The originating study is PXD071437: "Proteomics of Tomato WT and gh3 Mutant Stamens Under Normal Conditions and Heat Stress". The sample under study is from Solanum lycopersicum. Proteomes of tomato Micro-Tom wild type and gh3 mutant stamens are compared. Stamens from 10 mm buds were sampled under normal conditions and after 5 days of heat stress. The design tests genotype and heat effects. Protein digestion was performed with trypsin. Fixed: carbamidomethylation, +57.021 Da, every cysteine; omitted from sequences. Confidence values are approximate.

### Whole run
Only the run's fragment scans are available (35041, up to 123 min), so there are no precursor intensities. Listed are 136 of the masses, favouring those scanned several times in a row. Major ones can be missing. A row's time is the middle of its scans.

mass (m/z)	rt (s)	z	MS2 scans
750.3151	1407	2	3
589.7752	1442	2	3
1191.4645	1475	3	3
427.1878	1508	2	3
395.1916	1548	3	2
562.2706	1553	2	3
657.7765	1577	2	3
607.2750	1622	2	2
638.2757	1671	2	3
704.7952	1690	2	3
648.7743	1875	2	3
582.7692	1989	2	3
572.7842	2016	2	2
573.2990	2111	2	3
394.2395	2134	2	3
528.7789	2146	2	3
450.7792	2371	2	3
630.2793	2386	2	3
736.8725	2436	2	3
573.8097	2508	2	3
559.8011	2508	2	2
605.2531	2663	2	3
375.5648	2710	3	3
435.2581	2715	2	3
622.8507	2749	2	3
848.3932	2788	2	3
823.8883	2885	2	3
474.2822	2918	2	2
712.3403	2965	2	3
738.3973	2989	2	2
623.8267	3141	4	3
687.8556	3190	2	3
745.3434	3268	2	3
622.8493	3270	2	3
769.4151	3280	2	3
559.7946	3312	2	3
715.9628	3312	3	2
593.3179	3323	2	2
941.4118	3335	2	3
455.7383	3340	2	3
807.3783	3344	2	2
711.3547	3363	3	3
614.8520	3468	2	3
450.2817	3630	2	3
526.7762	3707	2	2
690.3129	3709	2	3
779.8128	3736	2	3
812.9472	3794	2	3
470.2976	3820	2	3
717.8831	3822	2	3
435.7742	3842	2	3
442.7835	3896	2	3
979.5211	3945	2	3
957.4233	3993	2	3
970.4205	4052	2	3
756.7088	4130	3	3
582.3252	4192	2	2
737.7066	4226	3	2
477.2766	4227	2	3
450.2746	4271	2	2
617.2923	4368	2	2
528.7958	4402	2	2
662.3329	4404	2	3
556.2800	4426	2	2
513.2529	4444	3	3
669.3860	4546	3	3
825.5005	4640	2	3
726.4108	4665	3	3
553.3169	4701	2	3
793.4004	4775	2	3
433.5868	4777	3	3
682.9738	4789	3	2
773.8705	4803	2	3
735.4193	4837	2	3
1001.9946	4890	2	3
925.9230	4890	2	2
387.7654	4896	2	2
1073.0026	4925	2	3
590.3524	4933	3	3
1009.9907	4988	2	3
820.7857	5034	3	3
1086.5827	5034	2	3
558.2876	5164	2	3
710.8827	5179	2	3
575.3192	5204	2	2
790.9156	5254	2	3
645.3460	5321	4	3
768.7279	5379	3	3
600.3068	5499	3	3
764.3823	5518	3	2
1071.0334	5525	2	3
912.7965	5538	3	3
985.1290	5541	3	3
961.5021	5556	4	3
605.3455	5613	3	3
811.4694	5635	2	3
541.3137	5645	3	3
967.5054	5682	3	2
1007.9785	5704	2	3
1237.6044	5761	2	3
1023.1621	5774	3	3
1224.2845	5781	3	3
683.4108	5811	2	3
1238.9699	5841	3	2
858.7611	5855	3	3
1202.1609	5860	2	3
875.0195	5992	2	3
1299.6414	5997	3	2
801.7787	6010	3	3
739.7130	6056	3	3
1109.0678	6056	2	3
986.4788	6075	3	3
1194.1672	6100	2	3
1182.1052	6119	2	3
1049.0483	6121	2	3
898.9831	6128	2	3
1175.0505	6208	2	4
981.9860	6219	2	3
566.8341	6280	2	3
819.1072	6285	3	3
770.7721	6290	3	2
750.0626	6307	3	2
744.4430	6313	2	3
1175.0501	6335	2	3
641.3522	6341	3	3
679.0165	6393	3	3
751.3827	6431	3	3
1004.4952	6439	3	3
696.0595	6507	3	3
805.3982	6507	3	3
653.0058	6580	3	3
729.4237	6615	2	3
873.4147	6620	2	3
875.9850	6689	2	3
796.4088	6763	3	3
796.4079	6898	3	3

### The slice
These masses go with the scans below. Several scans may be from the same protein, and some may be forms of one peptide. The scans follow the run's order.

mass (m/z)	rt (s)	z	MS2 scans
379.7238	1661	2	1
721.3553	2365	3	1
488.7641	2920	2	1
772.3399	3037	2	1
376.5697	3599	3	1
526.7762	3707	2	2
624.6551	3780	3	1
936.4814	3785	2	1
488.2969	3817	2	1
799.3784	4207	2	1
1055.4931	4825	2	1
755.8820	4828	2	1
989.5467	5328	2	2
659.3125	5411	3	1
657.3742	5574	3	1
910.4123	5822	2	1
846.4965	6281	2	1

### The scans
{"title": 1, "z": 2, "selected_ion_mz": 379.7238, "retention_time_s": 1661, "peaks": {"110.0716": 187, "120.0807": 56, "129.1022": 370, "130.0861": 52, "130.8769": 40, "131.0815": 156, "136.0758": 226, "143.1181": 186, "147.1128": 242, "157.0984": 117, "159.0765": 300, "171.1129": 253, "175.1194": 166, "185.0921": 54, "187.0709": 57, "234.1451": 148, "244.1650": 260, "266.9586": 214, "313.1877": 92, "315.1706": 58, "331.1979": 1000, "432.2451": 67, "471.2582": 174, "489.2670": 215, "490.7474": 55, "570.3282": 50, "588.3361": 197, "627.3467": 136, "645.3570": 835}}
Putative peptide: IGVGTPSK
Confidence: almost certain
Fragment ions: 147.1128 = y1, 234.1451 = y2, 331.1979 = y3, 432.2451 = y4, 489.2670 = y5, 588.3361 = y6, 645.3570 = y7, 171.1129 = b2, 129.1022 = y1-18, 130.0861 = y1-17, 313.1877 = y3-18, 471.2582 = y5-18, 570.3282 = y6-18, 627.3467 = y7-18, 143.1181 = a2, 131.0815 = int. GT-28, 157.0984 = int. GV, 159.0765 = int. GT, 185.0921 = int. PS

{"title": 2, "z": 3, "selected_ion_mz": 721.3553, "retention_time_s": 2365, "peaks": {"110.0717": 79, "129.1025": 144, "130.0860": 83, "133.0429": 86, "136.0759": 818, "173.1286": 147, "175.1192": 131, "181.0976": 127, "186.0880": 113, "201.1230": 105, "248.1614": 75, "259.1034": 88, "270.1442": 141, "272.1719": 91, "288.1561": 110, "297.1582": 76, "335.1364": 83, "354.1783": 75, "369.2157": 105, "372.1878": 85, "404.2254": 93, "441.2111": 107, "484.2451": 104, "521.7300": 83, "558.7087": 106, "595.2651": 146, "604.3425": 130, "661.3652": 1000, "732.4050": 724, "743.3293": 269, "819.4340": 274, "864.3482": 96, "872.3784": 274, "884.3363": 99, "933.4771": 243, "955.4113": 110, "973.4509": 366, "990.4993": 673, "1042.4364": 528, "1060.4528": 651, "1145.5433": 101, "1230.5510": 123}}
Putative peptide: unknown

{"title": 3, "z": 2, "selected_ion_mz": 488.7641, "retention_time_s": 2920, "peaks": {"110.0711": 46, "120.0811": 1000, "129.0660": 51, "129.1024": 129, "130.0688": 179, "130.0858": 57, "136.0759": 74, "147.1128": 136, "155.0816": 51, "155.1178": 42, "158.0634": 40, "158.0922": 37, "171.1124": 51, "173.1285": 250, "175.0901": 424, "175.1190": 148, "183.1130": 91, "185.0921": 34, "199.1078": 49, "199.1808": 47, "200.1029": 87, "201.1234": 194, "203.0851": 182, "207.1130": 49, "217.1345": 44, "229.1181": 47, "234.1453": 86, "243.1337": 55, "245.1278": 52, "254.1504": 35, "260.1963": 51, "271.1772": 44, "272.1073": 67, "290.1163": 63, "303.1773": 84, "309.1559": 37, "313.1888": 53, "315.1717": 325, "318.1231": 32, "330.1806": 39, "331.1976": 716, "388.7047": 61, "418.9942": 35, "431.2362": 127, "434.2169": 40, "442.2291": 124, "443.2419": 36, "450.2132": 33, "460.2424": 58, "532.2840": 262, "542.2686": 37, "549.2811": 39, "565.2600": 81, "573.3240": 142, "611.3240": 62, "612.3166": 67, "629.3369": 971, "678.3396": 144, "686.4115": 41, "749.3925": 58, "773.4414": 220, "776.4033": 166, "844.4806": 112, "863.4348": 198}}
Putative peptide: LSFPTQAGR
Confidence: almost certain
Fragment ions: 175.1190 = y1, 303.1773 = y3, 431.2362 = y4, 532.2840 = y5, 629.3369 = y6, 315.1717 = y6(2+), 776.4033 = y7, 388.7047 = y7(2+), 863.4348 = y8, 201.1234 = b2, 158.0922 = y1-17, 611.3240 = y6-18, 183.1130 = b2-18, 330.1806 = b3-18, 173.1285 = a2, 129.0660 = int. AG, 171.1124 = int. PT-28, 199.1078 = int. PT, 200.1029 = int. QA, 217.1345 = int. FP-28, 245.1278 = int. FP, 120.0811 = F immonium

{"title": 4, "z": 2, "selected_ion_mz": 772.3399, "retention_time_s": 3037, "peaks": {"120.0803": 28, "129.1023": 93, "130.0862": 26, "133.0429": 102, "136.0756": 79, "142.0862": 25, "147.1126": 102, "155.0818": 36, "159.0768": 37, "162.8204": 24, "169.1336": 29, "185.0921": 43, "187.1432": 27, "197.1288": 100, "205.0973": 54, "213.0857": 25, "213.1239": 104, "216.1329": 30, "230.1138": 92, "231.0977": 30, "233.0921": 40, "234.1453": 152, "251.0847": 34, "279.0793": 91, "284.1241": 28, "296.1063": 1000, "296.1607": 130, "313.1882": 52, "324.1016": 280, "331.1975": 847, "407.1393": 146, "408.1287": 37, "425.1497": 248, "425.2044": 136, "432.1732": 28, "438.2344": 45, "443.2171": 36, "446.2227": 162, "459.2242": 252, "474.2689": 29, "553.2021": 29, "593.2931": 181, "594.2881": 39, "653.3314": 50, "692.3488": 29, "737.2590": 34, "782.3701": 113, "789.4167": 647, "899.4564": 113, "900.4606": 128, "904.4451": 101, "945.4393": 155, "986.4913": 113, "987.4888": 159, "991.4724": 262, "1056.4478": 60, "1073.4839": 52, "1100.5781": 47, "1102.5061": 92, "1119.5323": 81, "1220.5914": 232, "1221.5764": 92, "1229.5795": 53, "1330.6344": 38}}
Putative peptide: CYTQSDPVFDPSK
Confidence: almost certain
Fragment ions: 147.1126 = y1, 234.1453 = y2, 331.1975 = y3, 446.2227 = y4, 593.2931 = y5, 789.4167 = y7, 904.4451 = y8, 991.4724 = y9, 1119.5323 = y10, 1220.5914 = y11, 324.1016 = b2, 425.1497 = b3, 553.2021 = b4, 129.1023 = y1-18, 130.0862 = y1-17, 216.1329 = y2-18, 313.1882 = y3-18, 1102.5061 = y10-17, 407.1393 = b3-18, 737.2590 = b6-18, 133.0429 = a1, 296.1063 = a2, 169.1336 = int. PV-28, 185.0921 = int. PS, 197.1288 = int. PV, 213.0857 = int. DP, 230.1138 = int. TQ, 432.1732 = int. TQSD, 459.2242 = int. DPVF, 120.0803 = F immonium, 136.0756 = Y immonium
Apparently also in the isolation window: LTTGVQYESQFGSK, 2+, precursor 772.88. Ions: 438.2344 = y4, 782.3701 = y7, 1073.4839 = y9, 1229.5795 = y11, 1330.6344 = y12

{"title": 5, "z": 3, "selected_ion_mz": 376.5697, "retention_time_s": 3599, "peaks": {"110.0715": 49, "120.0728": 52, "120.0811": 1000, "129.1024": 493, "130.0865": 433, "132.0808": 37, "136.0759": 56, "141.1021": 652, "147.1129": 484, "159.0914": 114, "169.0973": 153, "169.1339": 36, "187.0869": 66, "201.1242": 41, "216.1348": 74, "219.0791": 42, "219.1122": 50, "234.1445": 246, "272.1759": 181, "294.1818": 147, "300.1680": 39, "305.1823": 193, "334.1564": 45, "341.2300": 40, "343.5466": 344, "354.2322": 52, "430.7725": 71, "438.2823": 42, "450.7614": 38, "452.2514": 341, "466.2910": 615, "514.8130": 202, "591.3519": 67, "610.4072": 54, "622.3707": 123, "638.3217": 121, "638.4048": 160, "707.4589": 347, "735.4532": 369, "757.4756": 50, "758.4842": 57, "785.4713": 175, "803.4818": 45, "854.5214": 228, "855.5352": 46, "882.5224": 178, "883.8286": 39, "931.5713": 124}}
Putative peptide: VPAIRPSLFK
Confidence: almost certain
Fragment ions: 147.1129 = y1, 294.1818 = y2, 591.3519 = y5, 430.7725 = y7(2+), 931.5713 = y8, 466.2910 = y8(2+), 514.8130 = y9(2+), 343.5466 = y9(3+), 129.1024 = y1-18, 130.0865 = y1-17, 169.1339 = a2, 341.2300 = int. AIR, 438.2823 = int. PAIR, 622.3707 = int. PAIRPS, 120.0811 = F immonium

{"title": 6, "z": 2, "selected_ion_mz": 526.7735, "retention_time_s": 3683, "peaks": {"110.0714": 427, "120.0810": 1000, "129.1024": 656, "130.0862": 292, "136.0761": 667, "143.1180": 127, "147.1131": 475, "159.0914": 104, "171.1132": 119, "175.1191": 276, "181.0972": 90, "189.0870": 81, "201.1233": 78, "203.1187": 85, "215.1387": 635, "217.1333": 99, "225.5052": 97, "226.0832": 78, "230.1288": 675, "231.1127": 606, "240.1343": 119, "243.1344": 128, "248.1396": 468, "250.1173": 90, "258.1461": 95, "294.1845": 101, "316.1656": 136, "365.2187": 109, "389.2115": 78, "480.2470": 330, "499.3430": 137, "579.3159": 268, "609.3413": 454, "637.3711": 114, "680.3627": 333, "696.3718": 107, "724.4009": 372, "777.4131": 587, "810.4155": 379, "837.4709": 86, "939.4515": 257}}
Putative peptide: IENSPFAFK
Confidence: almost certain
Fragment ions: 147.1131 = y1, 294.1845 = y2, 365.2187 = y3, 609.3413 = y5, 696.3718 = y6, 810.4155 = y7, 939.4515 = y8, 243.1344 = b2, 129.1024 = y1-18, 130.0862 = y1-17, 215.1387 = a2, 316.1656 = int. PFA, 120.0810 = F immonium

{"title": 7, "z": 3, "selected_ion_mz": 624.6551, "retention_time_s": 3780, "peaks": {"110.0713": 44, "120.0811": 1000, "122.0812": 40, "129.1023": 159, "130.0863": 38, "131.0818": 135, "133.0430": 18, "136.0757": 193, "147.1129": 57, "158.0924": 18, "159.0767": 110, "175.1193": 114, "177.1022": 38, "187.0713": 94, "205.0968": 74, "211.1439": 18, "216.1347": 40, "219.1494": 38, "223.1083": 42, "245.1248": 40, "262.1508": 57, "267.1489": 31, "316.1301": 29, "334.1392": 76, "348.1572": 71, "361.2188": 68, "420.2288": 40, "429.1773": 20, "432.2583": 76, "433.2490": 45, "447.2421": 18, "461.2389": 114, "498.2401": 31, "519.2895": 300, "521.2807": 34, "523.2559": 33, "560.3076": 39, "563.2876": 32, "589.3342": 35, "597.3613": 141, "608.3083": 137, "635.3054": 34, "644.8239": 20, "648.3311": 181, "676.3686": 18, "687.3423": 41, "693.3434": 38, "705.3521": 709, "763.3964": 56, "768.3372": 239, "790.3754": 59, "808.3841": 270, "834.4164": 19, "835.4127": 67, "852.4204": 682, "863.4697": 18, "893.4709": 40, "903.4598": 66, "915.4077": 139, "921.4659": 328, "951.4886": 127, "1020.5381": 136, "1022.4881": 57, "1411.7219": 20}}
Putative peptide: SASSKPSYLVFGESAVSR
Confidence: almost certain
Fragment ions: 175.1193 = y1, 262.1508 = y2, 361.2188 = y3, 432.2583 = y4, 519.2895 = y5, 648.3311 = y6, 705.3521 = y7, 852.4204 = y8, 951.4886 = y9, 1411.7219 = y13, 159.0767 = b2, 461.2389 = b5, 808.3841 = b8, 921.4659 = b9, 1020.5381 = b10, 158.0924 = y1-17, 245.1248 = y2-17, 687.3423 = y7-18, 834.4164 = y8-18, 790.3754 = b8-18, 903.4598 = b9-18, 131.0818 = a2, 893.4709 = a9, 177.1022 = int. FG-28, 187.0713 = int. GE, 205.0968 = int. FG, 216.1347 = int. SK, 316.1301 = int. FGE-18, 334.1392 = int. FGE, 348.1572 = int. PSY, 560.3076 = int. PSYLV, 120.0811 = F immonium, 136.0757 = Y immonium

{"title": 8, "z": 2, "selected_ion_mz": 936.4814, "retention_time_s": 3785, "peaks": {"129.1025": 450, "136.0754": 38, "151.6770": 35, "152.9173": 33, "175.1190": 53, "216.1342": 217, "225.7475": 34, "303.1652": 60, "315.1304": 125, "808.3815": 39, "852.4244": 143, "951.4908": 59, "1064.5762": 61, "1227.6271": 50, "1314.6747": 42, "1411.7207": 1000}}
The same neutral mass as scan 7, in a different charge state and at about the same time. Recurring here: that scan's b8, y1, y8, y9 and y13.
Putative peptide: SASSKPSYLVFGESAVSR
Confidence: highly likely
Fragment ions: 175.1190 = y1, 852.4244 = y8, 951.4908 = y9, 1064.5762 = y10, 1227.6271 = y11, 1314.6747 = y12, 1411.7207 = y13, 808.3815 = b8, 315.1304 = b4-18, 216.1342 = int. SK, 303.1652 = int. SSK, 136.0754 = Y immonium

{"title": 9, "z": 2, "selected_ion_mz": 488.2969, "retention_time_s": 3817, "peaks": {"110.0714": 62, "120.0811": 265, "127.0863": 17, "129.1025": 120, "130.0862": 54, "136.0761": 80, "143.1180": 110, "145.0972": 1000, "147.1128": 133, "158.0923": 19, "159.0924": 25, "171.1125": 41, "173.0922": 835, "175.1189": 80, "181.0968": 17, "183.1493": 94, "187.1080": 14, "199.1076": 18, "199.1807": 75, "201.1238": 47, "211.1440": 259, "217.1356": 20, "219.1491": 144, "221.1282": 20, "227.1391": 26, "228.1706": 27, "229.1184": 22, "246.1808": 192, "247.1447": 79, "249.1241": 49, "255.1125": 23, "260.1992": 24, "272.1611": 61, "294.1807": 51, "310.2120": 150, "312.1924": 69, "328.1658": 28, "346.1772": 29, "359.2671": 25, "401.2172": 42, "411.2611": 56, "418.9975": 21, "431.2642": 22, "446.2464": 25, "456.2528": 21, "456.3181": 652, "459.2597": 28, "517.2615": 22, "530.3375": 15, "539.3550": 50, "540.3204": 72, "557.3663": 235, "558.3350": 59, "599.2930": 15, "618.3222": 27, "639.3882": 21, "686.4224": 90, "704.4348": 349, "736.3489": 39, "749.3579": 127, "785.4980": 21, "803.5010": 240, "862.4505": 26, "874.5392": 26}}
Putative peptide: TAVFTPLVK
Confidence: almost certain
Fragment ions: 147.1128 = y1, 246.1808 = y2, 359.2671 = y3, 456.3181 = y4, 557.3663 = y5, 704.4348 = y6, 803.5010 = y7, 874.5392 = y8, 173.0922 = b2, 272.1611 = b3, 129.1025 = y1-18, 130.0862 = y1-17, 228.1706 = y2-18, 539.3550 = y5-18, 686.4224 = y6-18, 785.4980 = y7-18, 401.2172 = b4-18, 145.0972 = a2, 143.1180 = int. AV-28, 171.1125 = int. AV, 181.0968 = int. TP-18, 183.1493 = int. PL-28, 199.1076 = int. TP, 211.1440 = int. PL, 219.1491 = int. VF-28, 221.1282 = int. FT-28, 247.1447 = int. VF, 249.1241 = int. FT, 294.1807 = int. TPL-18, 310.2120 = int. PLV, 312.1924 = int. TPL, 328.1658 = int. FTP-18, 346.1772 = int. FTP, 411.2611 = int. TPLV, 459.2597 = int. FTPL, 120.0811 = F immonium

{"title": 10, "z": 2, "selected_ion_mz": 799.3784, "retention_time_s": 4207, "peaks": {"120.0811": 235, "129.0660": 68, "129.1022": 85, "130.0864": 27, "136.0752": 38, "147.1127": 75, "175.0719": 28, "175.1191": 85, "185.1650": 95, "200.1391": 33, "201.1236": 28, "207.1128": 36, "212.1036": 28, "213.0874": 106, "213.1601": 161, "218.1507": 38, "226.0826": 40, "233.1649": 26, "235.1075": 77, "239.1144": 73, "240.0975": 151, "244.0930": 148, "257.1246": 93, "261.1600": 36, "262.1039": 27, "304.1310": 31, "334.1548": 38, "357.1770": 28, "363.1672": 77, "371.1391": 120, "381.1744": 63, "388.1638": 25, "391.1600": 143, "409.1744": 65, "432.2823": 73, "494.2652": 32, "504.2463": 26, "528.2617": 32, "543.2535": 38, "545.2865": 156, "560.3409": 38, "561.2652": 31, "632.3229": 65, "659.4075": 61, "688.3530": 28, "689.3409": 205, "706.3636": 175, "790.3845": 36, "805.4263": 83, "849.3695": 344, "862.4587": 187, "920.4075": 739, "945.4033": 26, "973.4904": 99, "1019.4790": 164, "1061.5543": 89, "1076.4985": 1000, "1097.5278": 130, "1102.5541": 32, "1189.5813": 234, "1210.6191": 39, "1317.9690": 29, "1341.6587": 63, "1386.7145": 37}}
Putative peptide: SSSFLGVACGSPLCR
Confidence: almost certain
Fragment ions: 175.1191 = y1, 545.2865 = y4, 632.3229 = y5, 689.3409 = y6, 849.3695 = y7, 920.4075 = y8, 1019.4790 = y9, 1076.4985 = y10, 1189.5813 = y11, 175.0719 = b2, 262.1039 = b3, 409.1744 = b4, 528.2617 = y4-17, 244.0930 = b3-18, 391.1600 = b4-18, 504.2463 = b5-18, 561.2652 = b6-18, 381.1744 = a4, 207.1128 = int. SF-28, 233.1649 = int. FL-28, 235.1075 = int. SF, 261.1600 = int. FL, 388.1638 = int. GVAC, 120.0811 = F immonium

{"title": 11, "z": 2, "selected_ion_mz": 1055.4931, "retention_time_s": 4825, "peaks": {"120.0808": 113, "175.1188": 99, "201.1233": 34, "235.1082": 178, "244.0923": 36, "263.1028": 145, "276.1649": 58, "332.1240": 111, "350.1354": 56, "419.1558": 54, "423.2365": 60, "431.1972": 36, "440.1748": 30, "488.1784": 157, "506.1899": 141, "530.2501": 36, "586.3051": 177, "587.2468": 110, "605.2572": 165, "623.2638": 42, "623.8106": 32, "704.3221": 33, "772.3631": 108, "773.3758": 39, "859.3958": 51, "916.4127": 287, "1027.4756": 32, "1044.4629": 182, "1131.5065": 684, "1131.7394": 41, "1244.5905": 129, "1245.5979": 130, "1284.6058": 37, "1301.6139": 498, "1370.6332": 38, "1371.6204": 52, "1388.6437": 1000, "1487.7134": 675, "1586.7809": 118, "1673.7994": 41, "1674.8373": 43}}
Putative peptide: DFSSSVVSGLSQGSGEYFTR
Confidence: almost certain
Fragment ions: 175.1188 = y1, 276.1649 = y2, 423.2365 = y3, 586.3051 = y4, 772.3631 = y6, 859.3958 = y7, 916.4127 = y8, 1131.5065 = y10, 1244.5905 = y11, 1301.6139 = y12, 1388.6437 = y13, 1487.7134 = y14, 1586.7809 = y15, 1673.7994 = y16, 263.1028 = b2, 350.1354 = b3, 623.2638 = b6, 1370.6332 = y13-18, 1371.6204 = y13-17, 332.1240 = b3-18, 419.1558 = b4-18, 506.1899 = b5-18, 605.2572 = b6-18, 704.3221 = b7-18, 235.1082 = a2, 201.1233 = int. LS, 120.0808 = F immonium, 1245.5979 = y11+i

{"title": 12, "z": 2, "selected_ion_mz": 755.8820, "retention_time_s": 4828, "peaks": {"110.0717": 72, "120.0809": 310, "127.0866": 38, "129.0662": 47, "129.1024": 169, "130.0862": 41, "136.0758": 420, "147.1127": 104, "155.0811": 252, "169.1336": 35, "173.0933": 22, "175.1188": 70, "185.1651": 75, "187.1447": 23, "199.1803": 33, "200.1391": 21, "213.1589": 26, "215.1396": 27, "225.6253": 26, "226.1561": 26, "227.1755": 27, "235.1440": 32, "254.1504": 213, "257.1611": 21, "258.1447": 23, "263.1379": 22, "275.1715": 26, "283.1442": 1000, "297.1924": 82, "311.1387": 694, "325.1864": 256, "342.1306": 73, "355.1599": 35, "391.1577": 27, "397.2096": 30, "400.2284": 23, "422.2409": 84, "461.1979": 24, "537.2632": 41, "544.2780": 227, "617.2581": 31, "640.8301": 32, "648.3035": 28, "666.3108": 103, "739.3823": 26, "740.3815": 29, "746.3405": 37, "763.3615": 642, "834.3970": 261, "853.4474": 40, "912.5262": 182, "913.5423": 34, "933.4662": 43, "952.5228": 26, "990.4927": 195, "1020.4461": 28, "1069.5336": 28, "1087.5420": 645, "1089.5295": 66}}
Putative peptide: FYLPGVAPEDFQK
Confidence: almost certain
Fragment ions: 147.1127 = y1, 275.1715 = y2, 422.2409 = y3, 537.2632 = y4, 666.3108 = y5, 763.3615 = y6, 834.3970 = y7, 933.4662 = y8, 990.4927 = y9, 1087.5420 = y10, 544.2780 = y10(2+), 311.1387 = b2, 1089.5295 = b10, 129.1024 = y1-18, 130.0862 = y1-17, 257.1611 = y2-18, 258.1447 = y2-17, 648.3035 = y5-18, 746.3405 = y6-17, 1069.5336 = y10-18, 283.1442 = a2, 127.0866 = int. PG-28, 155.0811 = int. PG, 254.1504 = int. PGV, 325.1864 = int. PGVA, 342.1306 = int. PED, 397.2096 = int. VAPE, 617.2581 = int. PEDFQ, 120.0809 = F immonium, 136.0758 = Y immonium

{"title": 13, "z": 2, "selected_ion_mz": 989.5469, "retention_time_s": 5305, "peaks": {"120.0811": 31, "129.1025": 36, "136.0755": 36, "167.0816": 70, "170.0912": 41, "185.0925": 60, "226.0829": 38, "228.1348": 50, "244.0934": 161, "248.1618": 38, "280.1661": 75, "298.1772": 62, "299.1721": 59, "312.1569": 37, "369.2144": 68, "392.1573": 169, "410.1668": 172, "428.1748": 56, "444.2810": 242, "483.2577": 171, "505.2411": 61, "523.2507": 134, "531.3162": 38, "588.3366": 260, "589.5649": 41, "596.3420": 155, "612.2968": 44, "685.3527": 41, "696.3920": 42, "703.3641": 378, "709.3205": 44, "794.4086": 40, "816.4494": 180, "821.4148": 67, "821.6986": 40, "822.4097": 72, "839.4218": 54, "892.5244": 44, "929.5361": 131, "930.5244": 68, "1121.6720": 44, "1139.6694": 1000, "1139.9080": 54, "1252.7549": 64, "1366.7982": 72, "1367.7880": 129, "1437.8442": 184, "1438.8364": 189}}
Putative peptide: ENPSIANIPILLNGSPVTK isolated at M+1
Confidence: highly likely
Fragment ions: 248.1618 = y2, 444.2810 = y4, 531.3162 = y5, 588.3366 = y6, 244.0934 = b2, 428.1748 = b4, 612.2968 = b6, 839.4218 = b8, 129.1025 = y1-18, 685.3527 = y7-17, 1121.6720 = y11-17, 226.0829 = b2-18, 410.1668 = b4-18, 523.2507 = b5-18, 709.3205 = b7-17, 821.4148 = b8-18, 822.4097 = b8-17, 280.1661 = int. PSI-18, 298.1772 = int. PSI, 299.1721 = int. IAN, 369.2144 = int. PSIA, 483.2577 = int. PSIAN, 596.3420 = int. PSIANI

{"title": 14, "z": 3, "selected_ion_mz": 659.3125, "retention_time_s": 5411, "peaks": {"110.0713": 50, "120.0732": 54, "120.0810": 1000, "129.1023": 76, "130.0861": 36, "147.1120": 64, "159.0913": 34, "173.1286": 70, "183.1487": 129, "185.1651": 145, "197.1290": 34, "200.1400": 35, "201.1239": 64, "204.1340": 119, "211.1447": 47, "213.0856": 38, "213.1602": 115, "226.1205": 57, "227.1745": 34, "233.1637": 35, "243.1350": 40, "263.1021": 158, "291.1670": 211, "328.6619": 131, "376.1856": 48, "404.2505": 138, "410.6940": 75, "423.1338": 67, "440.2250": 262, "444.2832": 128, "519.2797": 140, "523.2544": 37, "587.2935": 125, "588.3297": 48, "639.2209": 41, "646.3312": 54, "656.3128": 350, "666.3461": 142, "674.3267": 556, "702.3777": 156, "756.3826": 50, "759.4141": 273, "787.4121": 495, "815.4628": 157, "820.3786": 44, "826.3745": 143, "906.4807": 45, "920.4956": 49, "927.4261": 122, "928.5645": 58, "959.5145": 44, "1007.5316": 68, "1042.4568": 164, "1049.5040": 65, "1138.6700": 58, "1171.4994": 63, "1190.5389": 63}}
Putative peptide: RAPDFSLFDTCFDLSGK
Confidence: almost certain
Fragment ions: 147.1120 = y1, 204.1340 = y2, 291.1670 = y3, 404.2505 = y4, 519.2797 = y5, 666.3461 = y6, 826.3745 = y7, 927.4261 = y8, 1042.4568 = y9, 440.2250 = b4, 587.2935 = b5, 674.3267 = b6, 787.4121 = b7, 1049.5040 = b9, 129.1023 = y1-18, 130.0861 = y1-17, 1171.4994 = y10-18, 656.3128 = b6-18, 328.6619 = b6-18(2+), 646.3312 = a6, 759.4141 = a7, 173.1286 = int. SL-28, 201.1239 = int. SL, 213.0856 = int. PD, 263.1021 = int. DF, 376.1856 = int. LFD, 423.1338 = int. CFD, 120.0810 = F immonium

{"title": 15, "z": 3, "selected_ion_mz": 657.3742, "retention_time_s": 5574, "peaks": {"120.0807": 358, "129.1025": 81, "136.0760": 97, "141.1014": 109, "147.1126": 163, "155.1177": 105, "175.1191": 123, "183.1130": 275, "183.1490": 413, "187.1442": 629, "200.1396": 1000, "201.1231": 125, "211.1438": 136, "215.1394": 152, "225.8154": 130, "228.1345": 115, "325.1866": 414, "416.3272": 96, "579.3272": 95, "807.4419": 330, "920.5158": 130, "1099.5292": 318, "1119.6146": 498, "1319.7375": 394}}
Putative peptide: NLPLNVTVAQLEVEFKR
Confidence: almost certain
Fragment ions: 175.1191 = y1, 579.3272 = y4, 807.4419 = y6, 920.5158 = y7, 1119.6146 = y9, 1319.7375 = y11, 228.1345 = b2, 325.1866 = b3, 200.1396 = a2, 183.1130 = int. VT-18, 183.1490 = int. LP-28, 201.1231 = int. VT, 211.1438 = int. LP, 120.0807 = F immonium

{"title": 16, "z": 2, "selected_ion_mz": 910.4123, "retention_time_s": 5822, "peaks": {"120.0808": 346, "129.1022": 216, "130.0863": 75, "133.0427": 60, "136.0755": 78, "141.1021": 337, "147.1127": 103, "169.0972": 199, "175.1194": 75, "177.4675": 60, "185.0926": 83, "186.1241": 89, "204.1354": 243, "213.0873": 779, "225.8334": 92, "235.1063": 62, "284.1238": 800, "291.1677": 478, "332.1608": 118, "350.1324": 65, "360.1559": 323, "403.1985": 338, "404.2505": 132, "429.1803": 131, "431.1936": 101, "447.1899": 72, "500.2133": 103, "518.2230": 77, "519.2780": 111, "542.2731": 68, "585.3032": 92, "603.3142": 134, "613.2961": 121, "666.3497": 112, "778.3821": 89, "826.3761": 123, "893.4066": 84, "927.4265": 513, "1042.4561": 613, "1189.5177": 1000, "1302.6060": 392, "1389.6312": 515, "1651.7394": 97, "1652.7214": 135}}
Relative to scan 14, this peptide measures about 156.11 Da lighter. The peaks in common include scan 14's y2, y3, y4, y5, y6, y7, y8 and y9. Moved by the same mass: that scan's b4 to 284.1238 (b3 here), b5 to 431.1936 (b4 here), b6 to 518.2230 (b5 here), b9 to 893.4066 (b8 here).
Putative peptide: APDFSLFDTCFDLSGK
Confidence: almost certain
Fragment ions: 147.1127 = y1, 204.1354 = y2, 291.1677 = y3, 404.2505 = y4, 519.2780 = y5, 666.3497 = y6, 826.3761 = y7, 927.4265 = y8, 1042.4561 = y9, 1189.5177 = y10, 1302.6060 = y11, 1389.6312 = y12, 1651.7394 = y14, 169.0972 = b2, 284.1238 = b3, 431.1936 = b4, 518.2230 = b5, 778.3821 = b7, 893.4066 = b8, 129.1022 = y1-18, 130.0863 = y1-17, 186.1241 = y2-18, 500.2133 = b5-18, 613.2961 = b6-18, 141.1021 = a2, 403.1985 = a4, 185.0926 = int. PD-28, 213.0873 = int. PD, 235.1063 = int. FS, 350.1324 = int. DFS, 360.1559 = int. PDF, 447.1899 = int. PDFS, 120.0808 = F immonium, 133.0427 = C(cam) immonium

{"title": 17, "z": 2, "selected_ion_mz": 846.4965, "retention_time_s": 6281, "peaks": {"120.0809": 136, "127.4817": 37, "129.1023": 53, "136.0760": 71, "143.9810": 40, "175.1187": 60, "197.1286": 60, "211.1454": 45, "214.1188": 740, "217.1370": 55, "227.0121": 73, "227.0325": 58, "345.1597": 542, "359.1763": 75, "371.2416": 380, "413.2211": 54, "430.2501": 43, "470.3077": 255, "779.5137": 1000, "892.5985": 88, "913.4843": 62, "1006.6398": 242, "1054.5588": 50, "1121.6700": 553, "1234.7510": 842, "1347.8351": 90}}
Putative peptide: VNMILDNLPLVVPVR
Confidence: almost certain
Fragment ions: 175.1187 = y1, 371.2416 = y3, 470.3077 = y4, 779.5137 = y7, 892.5985 = y8, 1006.6398 = y9, 1121.6700 = y10, 1234.7510 = y11, 1347.8351 = y12, 214.1188 = b2, 345.1597 = b3, 913.4843 = b8, 197.1286 = int. VP, 211.1454 = int. LP, 359.1763 = int. NMI

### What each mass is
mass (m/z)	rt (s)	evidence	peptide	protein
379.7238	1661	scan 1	IGVGTPSK	Peptidase A1 domain-containing protein (A0A3Q7ELT8)
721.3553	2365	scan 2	unknown	-
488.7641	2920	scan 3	LSFPTQAGR	Peptidase A1 domain-containing protein (A0A3Q7ELT8)
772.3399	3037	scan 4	CYTQSDPVFDPSK	Peptidase A1 domain-containing protein (A0A3Q7ELT8)
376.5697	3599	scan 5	VPAIRPSLFK	Peptidase A1 domain-containing protein (A0A3Q7ELT8)
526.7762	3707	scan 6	IENSPFAFK	Transmembrane 9 superfamily member (A0A3Q7HHJ5)
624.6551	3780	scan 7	SASSKPSYLVFGESAVSR	Peptidase A1 domain-containing protein (A0A3Q7ELT8)
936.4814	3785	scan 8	SASSKPSYLVFGESAVSR	Peptidase A1 domain-containing protein (A0A3Q7ELT8)
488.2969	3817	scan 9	TAVFTPLVK	Peptidase A1 domain-containing protein (A0A3Q7ELT8)
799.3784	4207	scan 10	SSSFLGVACGSPLCR	Peptidase A1 domain-containing protein (A0A3Q7ELT8)
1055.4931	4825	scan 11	DFSSSVVSGLSQGSGEYFTR	Peptidase A1 domain-containing protein (A0A3Q7ELT8)
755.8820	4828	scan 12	FYLPGVAPEDFQK	Transmembrane 9 superfamily member (A0A3Q7HHJ5)
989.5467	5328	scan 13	ENPSIANIPILLNGSPVTK isolated at M+1	Wound-induced proteinase inhibitor 1 (A0A3Q7I868)
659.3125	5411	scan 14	RAPDFSLFDTCFDLSGK	Peptidase A1 domain-containing protein (A0A3Q7ELT8)
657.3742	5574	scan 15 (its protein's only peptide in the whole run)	NLPLNVTVAQLEVEFKR	NTF2 domain-containing protein (A0A3Q7FX67) (rests on one peptide)
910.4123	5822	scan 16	APDFSLFDTCFDLSGK	Peptidase A1 domain-containing protein (A0A3Q7ELT8)
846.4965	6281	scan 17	VNMILDNLPLVVPVR	Transmembrane 9 superfamily member (A0A3Q7HHJ5)

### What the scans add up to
- Scans 1, 3, 4, 5, 7, 8, 9, 10, 11, 14 and 16: 10 peptides of Peptidase A1 domain-containing protein (A0A3Q7ELT8). These scans cover residues 124-151, 174-201, 270-278, 292-318, 340-349 and 390-406 of its 481 residues.
- Scans 6, 12 and 17: 3 peptides of Transmembrane 9 superfamily member (A0A3Q7HHJ5). These scans cover residues 29-41, 90-98 and 131-145 of its 651 residues.